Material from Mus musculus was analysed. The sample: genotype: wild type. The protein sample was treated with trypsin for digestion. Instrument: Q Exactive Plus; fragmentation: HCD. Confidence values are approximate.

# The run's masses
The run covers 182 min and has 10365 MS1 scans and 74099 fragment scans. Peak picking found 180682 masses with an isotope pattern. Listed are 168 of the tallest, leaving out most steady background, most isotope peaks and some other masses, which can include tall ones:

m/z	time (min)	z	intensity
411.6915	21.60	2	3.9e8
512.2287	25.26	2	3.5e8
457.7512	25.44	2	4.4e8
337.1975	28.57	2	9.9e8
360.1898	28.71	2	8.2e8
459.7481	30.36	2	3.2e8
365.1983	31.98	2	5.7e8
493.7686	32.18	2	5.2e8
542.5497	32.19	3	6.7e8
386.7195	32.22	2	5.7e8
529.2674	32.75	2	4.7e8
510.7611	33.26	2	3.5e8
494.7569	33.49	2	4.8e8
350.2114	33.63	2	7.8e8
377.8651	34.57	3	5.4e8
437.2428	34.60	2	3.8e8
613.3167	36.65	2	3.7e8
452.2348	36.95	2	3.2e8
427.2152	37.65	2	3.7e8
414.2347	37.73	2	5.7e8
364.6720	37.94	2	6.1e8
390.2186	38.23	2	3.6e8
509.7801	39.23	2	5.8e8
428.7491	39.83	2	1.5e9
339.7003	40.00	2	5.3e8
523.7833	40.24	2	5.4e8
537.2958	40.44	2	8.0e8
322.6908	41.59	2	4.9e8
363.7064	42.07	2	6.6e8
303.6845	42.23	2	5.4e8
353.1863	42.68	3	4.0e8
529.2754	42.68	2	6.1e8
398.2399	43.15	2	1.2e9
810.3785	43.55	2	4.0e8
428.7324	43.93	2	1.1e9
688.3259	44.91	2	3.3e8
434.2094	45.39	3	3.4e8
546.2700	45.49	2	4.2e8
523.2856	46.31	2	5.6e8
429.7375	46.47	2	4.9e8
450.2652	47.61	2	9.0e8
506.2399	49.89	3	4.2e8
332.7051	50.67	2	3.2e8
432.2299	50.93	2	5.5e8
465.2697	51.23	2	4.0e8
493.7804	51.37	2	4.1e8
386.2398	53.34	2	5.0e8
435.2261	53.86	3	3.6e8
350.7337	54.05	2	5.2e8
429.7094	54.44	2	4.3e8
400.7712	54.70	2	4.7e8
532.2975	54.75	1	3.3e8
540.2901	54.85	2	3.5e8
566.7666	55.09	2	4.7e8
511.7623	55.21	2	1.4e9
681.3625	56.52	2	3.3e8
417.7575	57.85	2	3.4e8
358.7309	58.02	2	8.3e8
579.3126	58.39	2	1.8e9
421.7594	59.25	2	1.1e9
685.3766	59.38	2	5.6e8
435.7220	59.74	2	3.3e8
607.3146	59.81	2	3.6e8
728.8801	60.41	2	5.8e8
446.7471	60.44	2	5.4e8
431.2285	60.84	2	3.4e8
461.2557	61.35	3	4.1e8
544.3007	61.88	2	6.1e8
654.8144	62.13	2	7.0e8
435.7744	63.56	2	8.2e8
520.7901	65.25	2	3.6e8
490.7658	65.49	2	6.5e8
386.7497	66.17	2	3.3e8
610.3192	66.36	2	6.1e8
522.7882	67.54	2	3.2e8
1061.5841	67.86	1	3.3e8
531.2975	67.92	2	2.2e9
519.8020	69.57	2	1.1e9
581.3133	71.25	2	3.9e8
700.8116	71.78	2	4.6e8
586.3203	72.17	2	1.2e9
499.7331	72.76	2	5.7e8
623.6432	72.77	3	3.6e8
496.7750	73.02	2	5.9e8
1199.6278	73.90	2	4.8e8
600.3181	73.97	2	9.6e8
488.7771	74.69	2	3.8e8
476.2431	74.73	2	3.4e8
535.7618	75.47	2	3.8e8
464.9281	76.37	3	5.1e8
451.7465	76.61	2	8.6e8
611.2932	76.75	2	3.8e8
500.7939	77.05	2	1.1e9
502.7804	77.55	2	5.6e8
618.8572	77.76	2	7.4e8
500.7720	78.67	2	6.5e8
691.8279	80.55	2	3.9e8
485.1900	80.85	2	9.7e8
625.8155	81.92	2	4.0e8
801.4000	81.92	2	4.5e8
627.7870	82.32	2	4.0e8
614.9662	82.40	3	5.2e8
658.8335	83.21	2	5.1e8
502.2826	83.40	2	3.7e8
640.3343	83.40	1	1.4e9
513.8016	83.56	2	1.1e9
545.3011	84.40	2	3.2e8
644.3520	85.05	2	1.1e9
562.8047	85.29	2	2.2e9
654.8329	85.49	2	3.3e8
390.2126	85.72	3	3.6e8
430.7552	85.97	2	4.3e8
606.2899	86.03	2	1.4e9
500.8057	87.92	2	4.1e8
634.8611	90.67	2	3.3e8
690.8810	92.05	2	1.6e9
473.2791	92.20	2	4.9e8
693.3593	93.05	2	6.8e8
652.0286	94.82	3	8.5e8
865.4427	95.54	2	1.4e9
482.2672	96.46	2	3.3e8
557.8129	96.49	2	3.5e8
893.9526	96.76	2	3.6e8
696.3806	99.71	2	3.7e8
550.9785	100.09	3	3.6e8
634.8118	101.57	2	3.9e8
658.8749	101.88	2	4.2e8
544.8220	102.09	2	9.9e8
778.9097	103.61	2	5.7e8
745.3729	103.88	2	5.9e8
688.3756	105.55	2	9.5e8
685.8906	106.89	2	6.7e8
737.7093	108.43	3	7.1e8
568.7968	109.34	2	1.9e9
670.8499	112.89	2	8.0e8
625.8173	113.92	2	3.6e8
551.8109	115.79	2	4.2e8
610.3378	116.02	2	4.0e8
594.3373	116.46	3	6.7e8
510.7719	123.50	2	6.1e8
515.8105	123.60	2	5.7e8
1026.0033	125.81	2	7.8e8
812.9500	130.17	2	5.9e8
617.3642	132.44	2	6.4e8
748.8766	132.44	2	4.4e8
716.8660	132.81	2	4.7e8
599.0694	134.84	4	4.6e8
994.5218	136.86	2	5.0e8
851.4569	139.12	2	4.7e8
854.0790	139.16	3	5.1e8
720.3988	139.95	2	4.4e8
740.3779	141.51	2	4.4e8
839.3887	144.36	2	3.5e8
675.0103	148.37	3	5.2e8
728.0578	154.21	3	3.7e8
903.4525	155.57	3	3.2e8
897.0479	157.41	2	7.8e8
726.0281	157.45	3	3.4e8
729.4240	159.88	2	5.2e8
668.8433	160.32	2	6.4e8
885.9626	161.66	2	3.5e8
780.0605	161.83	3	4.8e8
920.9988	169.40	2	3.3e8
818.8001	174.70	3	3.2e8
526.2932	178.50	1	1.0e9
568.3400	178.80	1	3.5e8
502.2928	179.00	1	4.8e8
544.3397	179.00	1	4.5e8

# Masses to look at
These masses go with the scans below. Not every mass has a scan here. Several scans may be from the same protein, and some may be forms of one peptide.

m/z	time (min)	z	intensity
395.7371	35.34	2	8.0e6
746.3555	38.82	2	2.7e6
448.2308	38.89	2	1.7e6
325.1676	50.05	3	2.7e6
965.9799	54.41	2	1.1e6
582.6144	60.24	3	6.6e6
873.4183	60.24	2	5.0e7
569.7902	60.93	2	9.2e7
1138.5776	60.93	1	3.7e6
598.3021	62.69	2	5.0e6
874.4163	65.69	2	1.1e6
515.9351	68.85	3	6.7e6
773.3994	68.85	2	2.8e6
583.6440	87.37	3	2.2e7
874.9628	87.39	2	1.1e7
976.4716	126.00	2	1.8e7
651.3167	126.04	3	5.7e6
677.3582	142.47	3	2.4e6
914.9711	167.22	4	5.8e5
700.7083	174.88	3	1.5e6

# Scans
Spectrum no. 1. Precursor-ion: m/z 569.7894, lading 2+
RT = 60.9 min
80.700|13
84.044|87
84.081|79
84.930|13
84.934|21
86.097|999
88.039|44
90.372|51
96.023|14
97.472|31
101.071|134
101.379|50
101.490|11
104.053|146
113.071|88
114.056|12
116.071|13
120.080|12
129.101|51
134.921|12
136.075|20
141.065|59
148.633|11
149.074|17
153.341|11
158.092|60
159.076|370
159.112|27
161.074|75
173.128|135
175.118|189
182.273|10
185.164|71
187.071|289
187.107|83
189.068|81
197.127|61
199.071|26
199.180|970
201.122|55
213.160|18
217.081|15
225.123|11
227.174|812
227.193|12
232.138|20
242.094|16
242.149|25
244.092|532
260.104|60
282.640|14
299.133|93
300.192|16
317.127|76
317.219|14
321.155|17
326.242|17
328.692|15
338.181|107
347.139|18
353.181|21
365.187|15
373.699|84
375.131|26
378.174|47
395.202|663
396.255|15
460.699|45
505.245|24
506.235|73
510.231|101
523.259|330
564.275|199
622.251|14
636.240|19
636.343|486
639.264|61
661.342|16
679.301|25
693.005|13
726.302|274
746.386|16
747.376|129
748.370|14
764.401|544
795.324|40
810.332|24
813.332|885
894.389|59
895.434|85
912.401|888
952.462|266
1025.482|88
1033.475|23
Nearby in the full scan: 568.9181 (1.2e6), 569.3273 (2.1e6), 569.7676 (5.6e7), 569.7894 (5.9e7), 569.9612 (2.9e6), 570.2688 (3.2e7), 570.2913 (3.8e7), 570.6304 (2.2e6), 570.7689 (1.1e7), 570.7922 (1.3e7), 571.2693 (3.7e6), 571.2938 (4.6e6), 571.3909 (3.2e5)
Fragment annotation: y1 +R 175.118; y2 +G 232.138; y3 +Y 395.202; y4 +D 510.231; y5 +E 639.264; y6 +S 726.302; y7 +S 813.332; y8 +V 912.401; y9 +L 1025.482; b2 +LL 227.174; b3 +V 326.242; y1-NH3 158.092; y3-NH3 378.174; y7-H2O 795.324; y8-H2O 894.389; a2 199.180; VS-CO internal 159.112; LV-CO internal 185.164; VS internal 187.107; SE-H2O internal 199.071; LV internal 213.160; SE internal 217.081; LVS internal 300.192; E-H2O immonium 84.044; L/I immonium 86.097; D immonium 88.039; Y immonium 136.075
Candidate: LLVSSEDYGR (99%)
Source protein: Spectrin alpha chain, non-erythrocytic 1 (Sptan1, P16546)
Further peaks fit a co-eluting peptide: DAGMQLQGYR (2+, m/z 569.77): b2 187.071; b3 244.092; y2 338.181; b4 375.131; y4 523.259; y5 636.343; y6 764.401; y8 952.462

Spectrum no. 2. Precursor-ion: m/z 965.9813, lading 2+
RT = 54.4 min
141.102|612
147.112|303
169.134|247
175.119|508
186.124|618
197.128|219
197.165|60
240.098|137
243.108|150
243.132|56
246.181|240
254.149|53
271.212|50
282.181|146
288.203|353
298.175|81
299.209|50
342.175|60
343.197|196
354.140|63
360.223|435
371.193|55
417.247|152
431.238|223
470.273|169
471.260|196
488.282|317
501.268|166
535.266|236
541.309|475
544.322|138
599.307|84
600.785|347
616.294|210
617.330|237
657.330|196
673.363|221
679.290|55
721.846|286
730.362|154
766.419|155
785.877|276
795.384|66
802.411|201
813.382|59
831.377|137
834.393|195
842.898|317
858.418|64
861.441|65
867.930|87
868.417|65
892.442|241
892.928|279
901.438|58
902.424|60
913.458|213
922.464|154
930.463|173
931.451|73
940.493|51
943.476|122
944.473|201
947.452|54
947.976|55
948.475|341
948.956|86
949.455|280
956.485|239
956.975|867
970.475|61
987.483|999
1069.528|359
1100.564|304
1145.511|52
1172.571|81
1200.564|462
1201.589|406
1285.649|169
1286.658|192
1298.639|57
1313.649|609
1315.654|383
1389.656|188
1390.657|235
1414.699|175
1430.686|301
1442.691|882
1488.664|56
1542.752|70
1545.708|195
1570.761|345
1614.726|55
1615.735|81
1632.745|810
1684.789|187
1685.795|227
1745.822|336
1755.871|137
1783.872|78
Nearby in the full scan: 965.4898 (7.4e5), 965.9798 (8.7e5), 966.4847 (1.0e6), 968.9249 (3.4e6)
Fragment annotation: y1 +R 175.119; y3 +QQ 431.238; y4 +I 544.322; y5 +E 673.363; y6 +E 802.411; y7 +Q 930.463; y8 +G 987.483; y9 +I 1100.564; y11 +NT 1315.654; y12 +D 1430.686; y13 +D 1545.708; y14 +S 1632.745; y15 +L 1745.822; b1 +(+57.02)-K 186.124; b2 +L 299.209; b4 +SD 501.268; b5 +D 616.294; b7 +NT 831.377; b8 +I 944.473; y8-NH3 970.475; y11-NH3 1298.639; y14-H2O 1614.726; y14-NH3 1615.735; b2-NH3 282.181; b7-H2O 813.382; a2 271.212; precursor-H2O²⁺ 956.975; EIQ internal 371.193
Candidate: (+57.02)-KLSDDNTIGQEEIQQR (55%) or K(+57.02)LSDDNTIGQEEIQQR (35%)
The fragments leave the site open.
Source protein: Spectrin alpha chain, non-erythrocytic 1 (Sptan1, P16546)
Further peaks fit a co-eluting peptide: PVTSRPQSSEMLEQNVK (2+, m/z 965.49): y1 147.112; b2 197.128; y2 246.181; b3 298.175; y3 360.223; y4 488.282; b5 541.309; y5 617.330; b7 766.419; b10 1069.528; b11 1200.564; b12 1313.649; b13 1442.691; b14 1570.761; b15 1684.789; b16 1783.872

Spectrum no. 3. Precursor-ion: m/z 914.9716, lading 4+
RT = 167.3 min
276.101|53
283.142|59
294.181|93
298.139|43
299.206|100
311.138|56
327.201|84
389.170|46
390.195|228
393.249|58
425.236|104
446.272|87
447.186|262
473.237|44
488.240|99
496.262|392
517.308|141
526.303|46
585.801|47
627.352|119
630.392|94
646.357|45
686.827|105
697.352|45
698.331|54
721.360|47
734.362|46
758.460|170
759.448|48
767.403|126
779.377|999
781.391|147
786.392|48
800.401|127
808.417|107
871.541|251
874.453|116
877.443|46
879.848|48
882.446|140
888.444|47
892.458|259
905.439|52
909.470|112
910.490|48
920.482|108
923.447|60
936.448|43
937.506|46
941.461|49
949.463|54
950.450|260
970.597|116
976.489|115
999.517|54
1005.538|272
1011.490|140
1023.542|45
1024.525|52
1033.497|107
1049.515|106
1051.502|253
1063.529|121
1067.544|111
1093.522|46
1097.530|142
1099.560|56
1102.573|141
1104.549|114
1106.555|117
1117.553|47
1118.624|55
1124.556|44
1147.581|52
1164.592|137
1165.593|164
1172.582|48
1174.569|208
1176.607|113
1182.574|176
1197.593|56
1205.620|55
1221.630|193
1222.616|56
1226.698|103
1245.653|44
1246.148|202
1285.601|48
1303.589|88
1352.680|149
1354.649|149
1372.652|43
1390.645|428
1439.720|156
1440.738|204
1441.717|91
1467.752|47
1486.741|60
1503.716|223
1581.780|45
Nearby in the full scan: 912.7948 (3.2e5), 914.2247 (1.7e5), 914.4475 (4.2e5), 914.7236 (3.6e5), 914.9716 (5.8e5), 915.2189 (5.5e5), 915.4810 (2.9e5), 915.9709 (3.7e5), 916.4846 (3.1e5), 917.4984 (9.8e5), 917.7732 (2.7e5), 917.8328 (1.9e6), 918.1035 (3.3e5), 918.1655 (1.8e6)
Fragment annotation: -
Candidate: no confident match

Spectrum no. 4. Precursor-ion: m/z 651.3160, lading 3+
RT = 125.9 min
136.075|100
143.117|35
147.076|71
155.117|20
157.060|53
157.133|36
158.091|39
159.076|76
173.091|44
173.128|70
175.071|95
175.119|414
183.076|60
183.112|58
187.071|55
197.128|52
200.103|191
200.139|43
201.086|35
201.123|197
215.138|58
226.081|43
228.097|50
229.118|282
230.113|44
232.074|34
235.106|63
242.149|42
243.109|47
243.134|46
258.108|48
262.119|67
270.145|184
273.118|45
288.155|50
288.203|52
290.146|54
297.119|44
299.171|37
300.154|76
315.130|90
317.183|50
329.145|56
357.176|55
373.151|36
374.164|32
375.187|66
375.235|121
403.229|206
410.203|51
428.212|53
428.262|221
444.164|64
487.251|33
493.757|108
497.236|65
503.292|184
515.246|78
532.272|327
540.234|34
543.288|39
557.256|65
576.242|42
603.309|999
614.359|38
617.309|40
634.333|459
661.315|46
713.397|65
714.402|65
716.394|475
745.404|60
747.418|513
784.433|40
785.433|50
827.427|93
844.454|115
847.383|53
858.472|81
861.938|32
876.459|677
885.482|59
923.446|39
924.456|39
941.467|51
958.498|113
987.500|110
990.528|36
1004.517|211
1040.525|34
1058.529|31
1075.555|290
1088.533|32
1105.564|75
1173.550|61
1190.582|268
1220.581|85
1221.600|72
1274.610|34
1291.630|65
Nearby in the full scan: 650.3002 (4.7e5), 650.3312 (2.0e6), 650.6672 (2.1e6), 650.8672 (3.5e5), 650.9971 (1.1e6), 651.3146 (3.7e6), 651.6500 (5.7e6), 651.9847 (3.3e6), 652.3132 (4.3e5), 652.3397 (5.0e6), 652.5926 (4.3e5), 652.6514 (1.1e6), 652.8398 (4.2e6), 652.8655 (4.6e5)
Fragment annotation: y1 +R 175.119; y2 +D 290.146; y3 +L 403.229; y4 +E 532.272; y5 +A 603.309; y6 +L 716.394; y7 +Q 844.454; y8 +N 958.498; y9 +F 1105.564; y10 +D 1220.581; y11 +A 1291.630; b2 +SS 175.071; b3 +L 288.155; b4 +S 375.187; b7 +SAQ 661.315; b9 +AD 847.383; y1-NH3 158.091; y2-NH3 273.118; y7-NH3 827.427; y8-NH3 941.467; y9-NH3 1088.533; y11-NH3 1274.610; b2-H2O 157.060; b3-H2O 270.145; b4-H2O 357.176; b6-H2O 515.246; a2 147.076; QAD internal 315.130; SSAQ internal 374.164
Candidate: SSLSSAQADFNQLAELDR (99%)
Source protein: Spectrin alpha chain, non-erythrocytic 1 (Sptan1, P16546)

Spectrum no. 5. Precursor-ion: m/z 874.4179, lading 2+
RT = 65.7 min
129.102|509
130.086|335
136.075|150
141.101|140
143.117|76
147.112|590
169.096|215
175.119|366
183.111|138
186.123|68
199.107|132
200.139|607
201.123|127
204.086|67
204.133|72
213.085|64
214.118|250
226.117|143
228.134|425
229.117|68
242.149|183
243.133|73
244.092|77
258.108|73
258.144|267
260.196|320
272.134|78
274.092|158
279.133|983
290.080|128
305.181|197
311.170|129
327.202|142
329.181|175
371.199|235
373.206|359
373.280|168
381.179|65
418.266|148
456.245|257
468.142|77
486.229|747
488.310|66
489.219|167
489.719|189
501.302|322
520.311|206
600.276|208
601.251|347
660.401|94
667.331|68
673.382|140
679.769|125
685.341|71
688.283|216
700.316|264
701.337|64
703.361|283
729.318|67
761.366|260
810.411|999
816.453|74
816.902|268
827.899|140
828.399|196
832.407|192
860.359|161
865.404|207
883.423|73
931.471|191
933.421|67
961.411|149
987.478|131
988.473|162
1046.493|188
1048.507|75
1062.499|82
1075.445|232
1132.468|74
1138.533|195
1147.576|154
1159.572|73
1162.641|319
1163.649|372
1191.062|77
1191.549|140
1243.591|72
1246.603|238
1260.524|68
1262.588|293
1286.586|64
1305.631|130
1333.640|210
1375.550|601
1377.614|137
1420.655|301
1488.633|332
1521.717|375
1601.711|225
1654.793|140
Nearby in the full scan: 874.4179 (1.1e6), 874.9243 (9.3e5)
Fragment annotation: y1 +K 147.112; y2 +I 260.196; y3 +L 373.280; y4 +D 488.310; y6 +GQ 673.382; y9 +C(+57.02)TN 1048.507; y10 +V 1147.576; y11 +D 1262.588; y12 +N(+0.98) 1377.614; y14²⁺ +RV 816.902; b2 +DR 272.134; b3 +V 371.199; b4 +N(+0.98) 486.229; b5 +D 601.251; b6 +V 700.316; b7 +C(+57.02) 860.359; b8 +T 961.411; b9 +N 1075.445; b10 +G 1132.468; b11 +Q 1260.524; b12 +D 1375.550; b12²⁺ 688.283; b13 +L 1488.633; b14 +I 1601.711; y1-H2O 129.102; y1-NH3 130.086; b12-NH3²⁺ 679.769; precursor-H2O²⁺ 865.404
Candidate: DRVN(+0.98)DVC(+57.02)TNGQDLIK (99%)
Source protein: Spectrin alpha chain, non-erythrocytic 1 (Sptan1, P16546)

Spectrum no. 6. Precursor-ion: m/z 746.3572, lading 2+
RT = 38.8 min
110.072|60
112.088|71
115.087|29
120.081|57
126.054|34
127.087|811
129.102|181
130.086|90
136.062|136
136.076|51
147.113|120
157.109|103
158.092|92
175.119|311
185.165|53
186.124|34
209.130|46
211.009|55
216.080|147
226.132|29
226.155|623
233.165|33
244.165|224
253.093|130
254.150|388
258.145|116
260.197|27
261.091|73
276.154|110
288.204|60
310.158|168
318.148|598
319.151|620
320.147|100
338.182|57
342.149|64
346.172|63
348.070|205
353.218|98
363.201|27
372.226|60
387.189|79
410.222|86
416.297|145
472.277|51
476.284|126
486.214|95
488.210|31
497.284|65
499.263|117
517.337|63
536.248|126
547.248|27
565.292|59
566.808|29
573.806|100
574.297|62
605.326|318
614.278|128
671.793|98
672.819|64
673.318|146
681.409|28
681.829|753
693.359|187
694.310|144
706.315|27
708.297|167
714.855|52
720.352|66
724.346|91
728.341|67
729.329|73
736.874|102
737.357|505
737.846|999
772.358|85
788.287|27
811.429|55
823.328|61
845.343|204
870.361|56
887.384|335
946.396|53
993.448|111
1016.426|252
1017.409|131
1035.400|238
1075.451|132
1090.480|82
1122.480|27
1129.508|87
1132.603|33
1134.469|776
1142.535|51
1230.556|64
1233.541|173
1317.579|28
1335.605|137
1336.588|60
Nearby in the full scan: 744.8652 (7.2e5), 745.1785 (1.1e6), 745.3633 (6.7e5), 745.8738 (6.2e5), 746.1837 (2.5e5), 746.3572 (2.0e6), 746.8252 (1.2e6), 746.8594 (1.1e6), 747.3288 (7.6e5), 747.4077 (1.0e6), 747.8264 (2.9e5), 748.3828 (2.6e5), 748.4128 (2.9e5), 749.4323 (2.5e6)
Fragment annotation: y1 +R 175.119; y3 +TS 363.201; y4 +L 476.284; y5 +E 605.326; y6 +D 720.352; y9 +SGE 993.448; y10 +E 1122.480; y12 +NV 1335.605; b4 499.263; b7 +SGE 772.358; b8 +D 887.384; b9 +E 1016.426; b10 +L 1129.508; b11 +T 1230.556; b12 +S 1317.579; y1-H2O 157.109; y1-NH3 158.092; y3-NH3 346.172; b8-NH3 870.361; precursor-H2O²⁺ 737.357; precursor-NH3²⁺ 737.846; R-NH3 immonium 112.088
Candidate: RNVESGEDELTSR (99%)
Source protein: Serine/threonine-protein phosphatase PGAM5, mitochondrial (Pgam5, Q8BX10)

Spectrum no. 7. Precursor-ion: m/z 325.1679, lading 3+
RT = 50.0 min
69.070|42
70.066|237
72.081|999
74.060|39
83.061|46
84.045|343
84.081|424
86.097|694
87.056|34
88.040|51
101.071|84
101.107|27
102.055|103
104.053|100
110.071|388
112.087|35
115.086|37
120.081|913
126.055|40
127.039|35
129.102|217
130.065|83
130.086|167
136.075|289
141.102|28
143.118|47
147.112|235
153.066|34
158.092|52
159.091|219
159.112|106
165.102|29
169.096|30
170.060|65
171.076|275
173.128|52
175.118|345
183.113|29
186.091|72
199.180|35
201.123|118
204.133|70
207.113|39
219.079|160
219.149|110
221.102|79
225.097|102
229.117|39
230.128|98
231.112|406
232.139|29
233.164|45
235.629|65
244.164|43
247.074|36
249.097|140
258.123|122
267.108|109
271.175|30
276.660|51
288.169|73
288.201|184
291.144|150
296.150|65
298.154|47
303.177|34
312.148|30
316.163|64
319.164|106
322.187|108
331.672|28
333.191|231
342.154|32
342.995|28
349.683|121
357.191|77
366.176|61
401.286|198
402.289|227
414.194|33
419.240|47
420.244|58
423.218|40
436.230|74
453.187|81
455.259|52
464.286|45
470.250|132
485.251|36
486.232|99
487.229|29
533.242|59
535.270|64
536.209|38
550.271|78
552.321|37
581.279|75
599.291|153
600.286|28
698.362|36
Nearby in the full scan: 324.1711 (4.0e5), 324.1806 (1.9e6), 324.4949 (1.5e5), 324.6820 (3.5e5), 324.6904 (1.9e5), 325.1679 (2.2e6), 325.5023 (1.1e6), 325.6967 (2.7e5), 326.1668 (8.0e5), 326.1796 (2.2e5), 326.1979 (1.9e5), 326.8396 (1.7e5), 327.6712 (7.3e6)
Fragment annotation: y1 +K 147.112; y1²⁺ 74.060; y2 +W 333.191; y3 +H 470.250; y3²⁺ 235.629; y4 +E 599.291; y5 +V 698.362; y5²⁺ 349.683; y6²⁺ +F 423.218; b6²⁺ 414.194; y1-H2O 129.102; y1-NH3 130.086; y2-NH3 316.163; y4-H2O 581.279; y4-H2O²⁺ 291.144; b2-H2O 258.123; b3-H2O 357.191; b4-H2O 486.232; b5-H2O²⁺ 312.148; a1 101.071; precursor-H2O³⁺ 319.164; VEH internal 366.176; EHW internal 453.187; V immonium 72.081; E-H2O immonium 84.045; K-NH3 immonium 84.081; K immonium 101.107; E immonium 102.055; H immonium 110.071; F immonium 120.081; W immonium 159.091
Candidate: QFVEHWK (99%)
Source protein: Spectrin alpha chain, non-erythrocytic 1 (Sptan1, P16546)

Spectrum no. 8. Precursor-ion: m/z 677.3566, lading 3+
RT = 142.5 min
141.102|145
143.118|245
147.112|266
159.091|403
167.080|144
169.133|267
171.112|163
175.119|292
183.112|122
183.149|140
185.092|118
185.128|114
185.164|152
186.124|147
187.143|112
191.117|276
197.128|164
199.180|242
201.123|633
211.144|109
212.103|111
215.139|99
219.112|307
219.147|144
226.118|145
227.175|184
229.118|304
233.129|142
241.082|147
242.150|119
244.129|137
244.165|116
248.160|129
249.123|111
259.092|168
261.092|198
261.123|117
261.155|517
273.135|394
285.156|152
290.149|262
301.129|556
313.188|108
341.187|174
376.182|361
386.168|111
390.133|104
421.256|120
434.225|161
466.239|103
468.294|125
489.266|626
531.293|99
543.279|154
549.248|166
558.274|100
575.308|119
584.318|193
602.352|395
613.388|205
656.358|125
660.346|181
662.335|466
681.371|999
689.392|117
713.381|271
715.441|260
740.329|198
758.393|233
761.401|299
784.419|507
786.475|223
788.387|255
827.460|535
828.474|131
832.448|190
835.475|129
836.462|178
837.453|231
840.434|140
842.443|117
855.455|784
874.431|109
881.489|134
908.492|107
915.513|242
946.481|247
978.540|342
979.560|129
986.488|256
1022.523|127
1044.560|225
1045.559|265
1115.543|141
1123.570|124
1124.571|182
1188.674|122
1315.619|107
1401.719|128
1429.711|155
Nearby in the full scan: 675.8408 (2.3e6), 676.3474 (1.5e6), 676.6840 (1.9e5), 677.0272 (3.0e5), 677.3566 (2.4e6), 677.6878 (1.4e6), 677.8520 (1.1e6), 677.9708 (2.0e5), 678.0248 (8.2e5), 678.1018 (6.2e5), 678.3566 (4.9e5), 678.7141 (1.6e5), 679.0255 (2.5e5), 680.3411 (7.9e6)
Fragment annotation: y1 +K 147.112; y2 +N 261.155; y3 +D 376.182; y4 +L 489.266; y5 +I 602.352; y6 +L 715.441; y7 +A 786.475; y8 +E 915.513; y9 +E 1044.560; b4 543.279; b5 +L 656.358; b6 +G 713.381; b7 +A 784.419; b8 +A 855.455; b9 +M 986.488; b10 +E 1115.543; b10²⁺ 558.274; b12 +EA 1315.619; y2-NH3 244.129; b2-H2O²⁺ 141.102; b8-H2O 837.453; a8 827.460; LGA internal 242.150; LGAA internal 313.188; MEE internal 390.133; y9 13C 1045.559
Candidate: K(+57.02)IEDLGAAMEEALILDNK (80%) or (+57.02)-KIEDLGAAMEEALILDNK (10%)
The fragments leave the site open.
Source protein: Spectrin alpha chain, non-erythrocytic 1 (Sptan1, P16546)

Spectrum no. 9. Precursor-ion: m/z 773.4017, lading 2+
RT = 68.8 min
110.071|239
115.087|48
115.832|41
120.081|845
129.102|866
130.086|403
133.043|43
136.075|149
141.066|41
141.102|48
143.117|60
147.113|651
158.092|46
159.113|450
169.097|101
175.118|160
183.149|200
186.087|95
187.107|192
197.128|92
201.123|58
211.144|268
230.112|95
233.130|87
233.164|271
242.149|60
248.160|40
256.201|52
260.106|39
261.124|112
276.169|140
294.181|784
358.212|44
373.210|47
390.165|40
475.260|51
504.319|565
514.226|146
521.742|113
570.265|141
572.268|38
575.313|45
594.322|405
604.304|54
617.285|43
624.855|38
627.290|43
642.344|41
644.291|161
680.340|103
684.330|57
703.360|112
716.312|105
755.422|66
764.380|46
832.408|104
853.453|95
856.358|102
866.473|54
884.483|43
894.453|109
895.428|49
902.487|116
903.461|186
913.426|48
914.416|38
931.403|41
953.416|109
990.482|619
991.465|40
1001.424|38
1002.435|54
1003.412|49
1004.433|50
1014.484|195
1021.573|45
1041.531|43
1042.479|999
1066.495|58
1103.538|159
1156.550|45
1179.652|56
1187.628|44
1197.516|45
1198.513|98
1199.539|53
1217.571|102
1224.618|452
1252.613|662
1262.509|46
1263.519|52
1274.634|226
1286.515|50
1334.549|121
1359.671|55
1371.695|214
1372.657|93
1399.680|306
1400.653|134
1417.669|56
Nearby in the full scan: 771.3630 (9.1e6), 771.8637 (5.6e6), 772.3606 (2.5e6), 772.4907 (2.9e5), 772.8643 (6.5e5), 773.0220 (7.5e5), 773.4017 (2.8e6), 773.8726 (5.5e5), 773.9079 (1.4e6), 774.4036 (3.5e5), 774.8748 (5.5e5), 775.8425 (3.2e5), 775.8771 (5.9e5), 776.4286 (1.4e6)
Fragment annotation: y1 +K 147.113; y2 +F 294.181; y4 +PL 504.319; y8 902.487; y10 +ER 1187.628; y10²⁺ 594.322; y12 +GD 1359.671; y12²⁺ 680.340; b2 +SV 187.107; b6 644.291; b9 +PAT 913.426; b10 +E 1042.479; b10²⁺ 521.742; b11²⁺ +P 570.265; b12 +L 1252.613; b13 +F 1399.680; y1-H2O 129.102; y1-NH3 130.086; y2-H2O 276.169; y8-H2O 884.483; b2-H2O 169.097; b9-H2O 895.428; a2 159.113; a10 1014.484; a12 1224.618; precursor-H2O²⁺ 764.380; PL-CO internal 183.149; PL internal 211.144; PLF internal 358.212; F immonium 120.081
Candidate: SVGDERPATEPLFK (99%)
Source protein: Spectrin beta chain (Sptb, Q3UGX2)

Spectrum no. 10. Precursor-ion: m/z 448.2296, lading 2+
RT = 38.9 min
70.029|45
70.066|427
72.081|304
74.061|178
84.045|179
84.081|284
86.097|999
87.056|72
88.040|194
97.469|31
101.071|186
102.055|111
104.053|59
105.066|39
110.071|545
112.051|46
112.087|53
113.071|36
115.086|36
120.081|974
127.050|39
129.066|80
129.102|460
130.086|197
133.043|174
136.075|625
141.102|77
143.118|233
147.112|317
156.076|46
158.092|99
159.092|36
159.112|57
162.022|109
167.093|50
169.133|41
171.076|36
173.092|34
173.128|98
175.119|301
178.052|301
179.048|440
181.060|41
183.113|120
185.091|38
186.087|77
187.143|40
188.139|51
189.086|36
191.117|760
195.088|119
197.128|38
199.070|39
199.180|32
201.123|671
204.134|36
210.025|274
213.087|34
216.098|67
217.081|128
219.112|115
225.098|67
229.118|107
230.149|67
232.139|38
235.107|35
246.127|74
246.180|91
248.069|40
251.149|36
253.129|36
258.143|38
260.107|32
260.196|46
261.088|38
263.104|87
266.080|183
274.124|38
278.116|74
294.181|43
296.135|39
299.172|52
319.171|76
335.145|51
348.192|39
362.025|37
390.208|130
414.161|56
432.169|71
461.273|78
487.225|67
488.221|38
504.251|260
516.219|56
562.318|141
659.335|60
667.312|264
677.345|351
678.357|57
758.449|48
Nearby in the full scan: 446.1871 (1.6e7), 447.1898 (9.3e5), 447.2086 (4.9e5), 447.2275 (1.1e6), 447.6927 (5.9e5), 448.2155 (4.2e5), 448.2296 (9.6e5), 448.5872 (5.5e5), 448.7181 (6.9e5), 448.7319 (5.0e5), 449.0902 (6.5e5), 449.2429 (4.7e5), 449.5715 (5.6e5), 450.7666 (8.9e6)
Fragment annotation: y1 +K 147.112; y2 +V 246.180; y4 +SQ 461.273; y5 +T 562.318; y6 +D 677.345; b2 +AF 219.112; y1-H2O 129.102; y1-NH3 130.086; y6-H2O 659.335; a2 191.117; DTSQ internal 432.169; V immonium 72.081; T immonium 74.061; Q-NH3 immonium 84.045; K-NH3 immonium 84.081; D immonium 88.040; Q immonium 101.071; F immonium 120.081
Candidate: AFDTSQVK (70%)
Source protein: Spectrin alpha chain, non-erythrocytic 1 (Sptan1, P16546), if the peptide is right

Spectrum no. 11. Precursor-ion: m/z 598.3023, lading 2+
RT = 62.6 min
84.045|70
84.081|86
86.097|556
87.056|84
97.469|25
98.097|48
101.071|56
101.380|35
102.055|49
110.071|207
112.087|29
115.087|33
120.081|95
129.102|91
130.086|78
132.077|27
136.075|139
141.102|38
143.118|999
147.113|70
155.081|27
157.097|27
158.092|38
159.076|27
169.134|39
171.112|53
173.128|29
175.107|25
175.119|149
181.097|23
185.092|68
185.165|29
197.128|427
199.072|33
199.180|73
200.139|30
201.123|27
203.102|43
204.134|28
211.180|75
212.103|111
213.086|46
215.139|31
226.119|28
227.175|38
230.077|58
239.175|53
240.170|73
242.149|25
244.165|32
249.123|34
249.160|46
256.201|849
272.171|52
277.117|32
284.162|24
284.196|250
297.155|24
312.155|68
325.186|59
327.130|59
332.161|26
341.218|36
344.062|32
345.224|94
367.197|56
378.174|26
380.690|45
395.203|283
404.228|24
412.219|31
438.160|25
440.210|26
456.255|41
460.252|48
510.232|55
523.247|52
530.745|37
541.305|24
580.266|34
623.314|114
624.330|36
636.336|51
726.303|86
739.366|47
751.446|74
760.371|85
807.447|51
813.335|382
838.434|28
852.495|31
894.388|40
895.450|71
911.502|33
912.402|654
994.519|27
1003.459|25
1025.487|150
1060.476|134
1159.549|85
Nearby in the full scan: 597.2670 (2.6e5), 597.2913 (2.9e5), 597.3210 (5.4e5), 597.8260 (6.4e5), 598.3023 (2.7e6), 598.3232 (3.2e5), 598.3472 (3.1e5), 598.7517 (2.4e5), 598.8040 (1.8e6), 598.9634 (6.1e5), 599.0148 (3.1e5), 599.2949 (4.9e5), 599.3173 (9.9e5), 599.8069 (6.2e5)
Relative to scan 1, this peptide measures about 57.03 Da heavier. Recurring here: that scan's y1, y3, y4, y6, y7, y8 and y9. Shifted by that mass: that scan's b2 to 284.196.
Fragment annotation: y1 +R 175.119; y3 +YG 395.203; y4 +D 510.232; y6 +SE 726.303; y7 +S 813.335; y8 +V 912.402; y9 +L 1025.487; b1 +(+57.02)-L 171.112; b2 +L 284.196; y1-NH3 158.092; y3-NH3 378.174; y8-H2O 894.388; a1 143.118; a2 256.201; E-H2O immonium 84.045; L/I immonium 86.097; E immonium 102.055; R-NH3 immonium 112.087; Y immonium 136.075
Candidate: (+57.02)-LLVSSEDYGR (85%)
Source protein: Spectrin alpha chain, non-erythrocytic 1 (Sptan1, P16546)

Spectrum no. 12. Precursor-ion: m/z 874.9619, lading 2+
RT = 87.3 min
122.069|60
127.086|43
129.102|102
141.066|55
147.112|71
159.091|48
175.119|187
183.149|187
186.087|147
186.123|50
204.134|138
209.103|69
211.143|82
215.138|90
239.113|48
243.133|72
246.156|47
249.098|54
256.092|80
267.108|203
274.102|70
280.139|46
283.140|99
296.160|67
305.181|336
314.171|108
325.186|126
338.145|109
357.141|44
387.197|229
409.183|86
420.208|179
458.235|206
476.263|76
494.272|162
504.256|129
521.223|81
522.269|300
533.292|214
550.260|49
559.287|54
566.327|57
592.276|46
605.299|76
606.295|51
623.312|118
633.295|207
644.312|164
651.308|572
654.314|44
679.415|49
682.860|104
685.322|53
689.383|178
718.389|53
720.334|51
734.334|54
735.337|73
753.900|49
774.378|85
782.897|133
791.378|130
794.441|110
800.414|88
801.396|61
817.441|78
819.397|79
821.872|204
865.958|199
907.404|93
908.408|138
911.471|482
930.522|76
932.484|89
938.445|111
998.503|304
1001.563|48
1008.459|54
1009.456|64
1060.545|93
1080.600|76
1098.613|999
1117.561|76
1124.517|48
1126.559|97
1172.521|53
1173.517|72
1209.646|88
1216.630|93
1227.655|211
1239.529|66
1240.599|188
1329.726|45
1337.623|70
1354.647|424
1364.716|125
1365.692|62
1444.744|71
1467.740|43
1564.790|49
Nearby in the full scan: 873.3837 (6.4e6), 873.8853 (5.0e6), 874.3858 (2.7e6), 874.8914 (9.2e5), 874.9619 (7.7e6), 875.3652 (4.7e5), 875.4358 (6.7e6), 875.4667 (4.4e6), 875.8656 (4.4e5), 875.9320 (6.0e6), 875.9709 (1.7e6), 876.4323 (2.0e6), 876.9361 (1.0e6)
Fragment annotation: y1 +K 147.112; y2 +G 204.134; y3 +T 305.181; y4 +D 420.208; y5 +L 533.292; y7 +GV 689.383; y8 +Q 817.441; y9 +I 930.522; y10 +A 1001.563; y11 +P 1098.613; y12 +E 1227.655; y13 +H 1364.716; y13²⁺ 682.860; y15²⁺ +AA 753.900; b2 +EL 243.133; b3 +A 314.171; b5 +AH 522.269; b6 +E 651.308; b8 +PA 819.397; b9 +I 932.484; b10 +Q 1060.545; b11 +G 1117.561; b11²⁺ 559.287; b12 +V 1216.630; b13 +L 1329.726; b14 +D 1444.744; y1-H2O 129.102; y2-H2O 186.123; y8-NH3 800.414; y11-H2O 1080.600; y12-H2O 1209.646; b3-H2O 296.160; b5-H2O 504.256; b6-H2O 633.295; b8-H2O 801.396; a2 215.138; a5 494.272; a6 623.312; precursor-H2O²⁺ 865.958; QG internal 186.087; AH internal 209.103; HE-CO internal 239.113; HE-H2O internal 249.098; DTG-H2O internal 256.092; HE internal 267.108; DTG internal 274.102; AAH internal 280.139; AHE internal 338.145; AAHE internal 409.183; PAIQGV internal 566.327
Candidate: ELAAHEPAIQGVLDTGK (99%)
Source protein: Spectrin alpha chain, non-erythrocytic 1 (Sptan1, P16546)

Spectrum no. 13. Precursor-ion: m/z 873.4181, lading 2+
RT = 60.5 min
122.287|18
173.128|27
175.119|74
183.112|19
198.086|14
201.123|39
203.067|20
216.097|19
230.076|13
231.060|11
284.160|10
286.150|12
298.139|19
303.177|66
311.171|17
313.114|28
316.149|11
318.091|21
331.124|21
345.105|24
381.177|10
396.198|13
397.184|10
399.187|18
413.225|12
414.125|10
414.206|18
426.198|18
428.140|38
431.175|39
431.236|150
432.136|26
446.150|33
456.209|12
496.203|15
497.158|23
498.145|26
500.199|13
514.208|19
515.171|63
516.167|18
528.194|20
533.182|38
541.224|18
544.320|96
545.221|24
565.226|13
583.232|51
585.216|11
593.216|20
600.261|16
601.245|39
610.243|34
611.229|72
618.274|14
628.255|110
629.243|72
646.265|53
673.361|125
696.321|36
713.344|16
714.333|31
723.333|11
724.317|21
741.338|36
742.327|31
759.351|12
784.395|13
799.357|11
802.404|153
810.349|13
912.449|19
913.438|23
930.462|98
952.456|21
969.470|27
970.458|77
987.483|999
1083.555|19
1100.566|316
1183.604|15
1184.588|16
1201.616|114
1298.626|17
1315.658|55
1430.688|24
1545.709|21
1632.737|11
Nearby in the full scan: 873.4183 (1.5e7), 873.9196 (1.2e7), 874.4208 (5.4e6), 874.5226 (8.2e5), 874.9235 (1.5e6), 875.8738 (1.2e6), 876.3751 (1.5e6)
Fragment annotation: y1 +R 175.119; y2 +Q 303.177; y3 +Q 431.236; y4 +I 544.320; y5 +E 673.361; y6 +E 802.404; y7 +Q 930.462; y8 +G 987.483; y9 +I 1100.566; y10 +T 1201.616; y11 +N 1315.658; y12 +D 1430.688; y13 +D 1545.709; y14 +S 1632.737; b2 +LS 201.123; b3 +D 316.149; b4 +D 431.175; b5 +N 545.221; b6 +T 646.265; b7 +I 759.351; y2-NH3 286.150; y3-H2O 413.225; y3-NH3 414.206; y6-H2O 784.395; y7-H2O 912.449; y7-NH3 913.438; y8-H2O 969.470; y8-NH3 970.458; y10-H2O 1183.604; y10-NH3 1184.588; y11-NH3 1298.626; b2-H2O 183.112; b3-H2O 298.139; b5-NH3 528.194; b6-H2O 628.255; b6-NH3 629.243; b7-H2O 741.338; b7-NH3 742.327; a2 173.128; a6 618.274; NT-H2O internal 198.086; SD internal 203.067; NT internal 216.097; DN internal 230.076; DD internal 231.060; DNT-H2O internal 313.114; SDD internal 318.091; DNT internal 331.124; DDN internal 345.105; SDDN internal 432.136; DDNT internal 446.150
Candidate: LSDDNTIGQEEIQQR (99%)
Source protein: Spectrin alpha chain, non-erythrocytic 1 (Sptan1, P16546)

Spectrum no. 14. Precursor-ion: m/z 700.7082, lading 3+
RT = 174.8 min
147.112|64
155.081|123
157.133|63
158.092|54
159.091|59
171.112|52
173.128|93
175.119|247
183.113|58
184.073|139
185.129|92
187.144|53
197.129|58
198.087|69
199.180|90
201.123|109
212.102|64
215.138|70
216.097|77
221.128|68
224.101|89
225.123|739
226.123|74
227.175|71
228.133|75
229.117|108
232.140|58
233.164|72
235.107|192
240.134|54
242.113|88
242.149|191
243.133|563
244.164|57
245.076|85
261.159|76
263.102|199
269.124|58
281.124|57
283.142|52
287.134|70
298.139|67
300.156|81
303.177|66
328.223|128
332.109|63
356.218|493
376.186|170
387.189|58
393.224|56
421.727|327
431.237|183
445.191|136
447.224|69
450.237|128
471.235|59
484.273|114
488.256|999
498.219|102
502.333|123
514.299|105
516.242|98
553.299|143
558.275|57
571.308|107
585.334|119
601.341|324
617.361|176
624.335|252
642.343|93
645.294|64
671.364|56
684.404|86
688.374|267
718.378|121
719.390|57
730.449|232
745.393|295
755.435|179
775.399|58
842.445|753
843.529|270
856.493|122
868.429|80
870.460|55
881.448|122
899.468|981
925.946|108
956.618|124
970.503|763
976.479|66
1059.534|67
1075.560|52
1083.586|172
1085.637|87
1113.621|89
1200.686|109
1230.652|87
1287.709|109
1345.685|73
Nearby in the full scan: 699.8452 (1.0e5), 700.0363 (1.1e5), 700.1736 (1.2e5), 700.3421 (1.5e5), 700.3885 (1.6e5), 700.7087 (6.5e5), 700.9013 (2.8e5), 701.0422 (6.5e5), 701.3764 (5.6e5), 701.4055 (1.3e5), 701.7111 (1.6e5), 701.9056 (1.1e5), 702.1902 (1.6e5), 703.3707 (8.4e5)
Fragment annotation: y1 +R 175.119; y2 +G 232.140; y3 +A 303.177; y5 +GA 431.237; y6 +G 488.256; y7 +L 601.341; y8 +S 688.374; y9 +G 745.393; y10 +P 842.445; y10²⁺ 421.727; y11 +G 899.468; y11²⁺ 450.237; y12 +A 970.503; y13 +L 1083.586; y14 +F 1230.652; y15 +D 1345.685; b2 +(+42.01)-SL 243.133; b3 +L 356.218; b4 +Q 484.273; b5 +S 571.308; b6 +A 642.343; b7 +L 755.435; b8 +D 870.460; y1-NH3 158.092; y6-NH3 471.235; y11-H2O 881.448; b2-H2O 225.123; b5-H2O 553.299; b6-H2O 624.335; a2 215.138; a3 328.223; GP internal 155.081; AL-CO internal 157.133; LG internal 171.112; SL-CO internal 173.128; SL-H2O internal 183.113; AL internal 185.129; QS-H2O internal 198.087; LL-CO internal 199.180; SL internal 201.123; GPG internal 212.102; QS internal 216.097; PGS-H2O internal 224.101; LL internal 227.175; LGG internal 228.133; LD internal 229.117; FL-CO internal 233.164; DF-CO internal 235.107; PGS internal 242.113; LQ internal 242.149; FL internal 261.159; DF internal 263.102; QSA-H2O internal 269.124; QSA internal 287.134; ALD internal 300.156; LDF internal 376.186; SALD internal 387.189; ALDF internal 447.224
Candidate: (+42.01)-SLLQSALDFLAGPGSLGGAAGR (99%)
Source protein: Cyclin-G-associated kinase (Gak, Q99KY4)

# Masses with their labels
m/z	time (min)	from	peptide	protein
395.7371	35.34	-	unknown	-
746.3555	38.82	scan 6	RNVESGEDELTSR	Pgam5
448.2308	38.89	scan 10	AFDTSQVK (uncertain)	Sptan1, if the peptide is right
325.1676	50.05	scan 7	QFVEHWK	Sptan1
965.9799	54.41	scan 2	(+57.02)-KLSDDNTIGQEEIQQR (site uncertain)	Sptan1
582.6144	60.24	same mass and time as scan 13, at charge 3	LSDDNTIGQEEIQQR	Sptan1
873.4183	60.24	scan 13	LSDDNTIGQEEIQQR	Sptan1
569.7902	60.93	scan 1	LLVSSEDYGR	Sptan1
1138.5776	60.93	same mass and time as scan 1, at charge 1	LLVSSEDYGR	Sptan1
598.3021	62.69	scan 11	(+57.02)-LLVSSEDYGR	Sptan1
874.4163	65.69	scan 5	DRVN(+0.98)DVC(+57.02)TNGQDLIK	Sptan1
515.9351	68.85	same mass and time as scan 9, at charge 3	SVGDERPATEPLFK	Sptb
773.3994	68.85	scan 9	SVGDERPATEPLFK	Sptb
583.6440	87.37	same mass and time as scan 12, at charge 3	ELAAHEPAIQGVLDTGK	Sptan1
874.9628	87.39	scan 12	ELAAHEPAIQGVLDTGK	Sptan1
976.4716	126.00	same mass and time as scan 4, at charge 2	SSLSSAQADFNQLAELDR	Sptan1
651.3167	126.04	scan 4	SSLSSAQADFNQLAELDR	Sptan1
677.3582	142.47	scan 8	K(+57.02)IEDLGAAMEEALILDNK (site uncertain)	Sptan1
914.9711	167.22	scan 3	unknown	-
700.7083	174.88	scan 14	(+42.01)-SLLQSALDFLAGPGSLGGAAGR	Gak

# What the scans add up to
- Scans 1, 2, 4, 5, 7, 8, 11, 12 and 13: 8 peptides of Spectrin alpha chain, non-erythrocytic 1 (Sptan1, P16546). These scans cover residues 1785-1794, 1812-1844, 1847-1853, 1924-1938, 2138-2155 and 2264-2281 of its 2472 residues. Scan 10 may belong here too.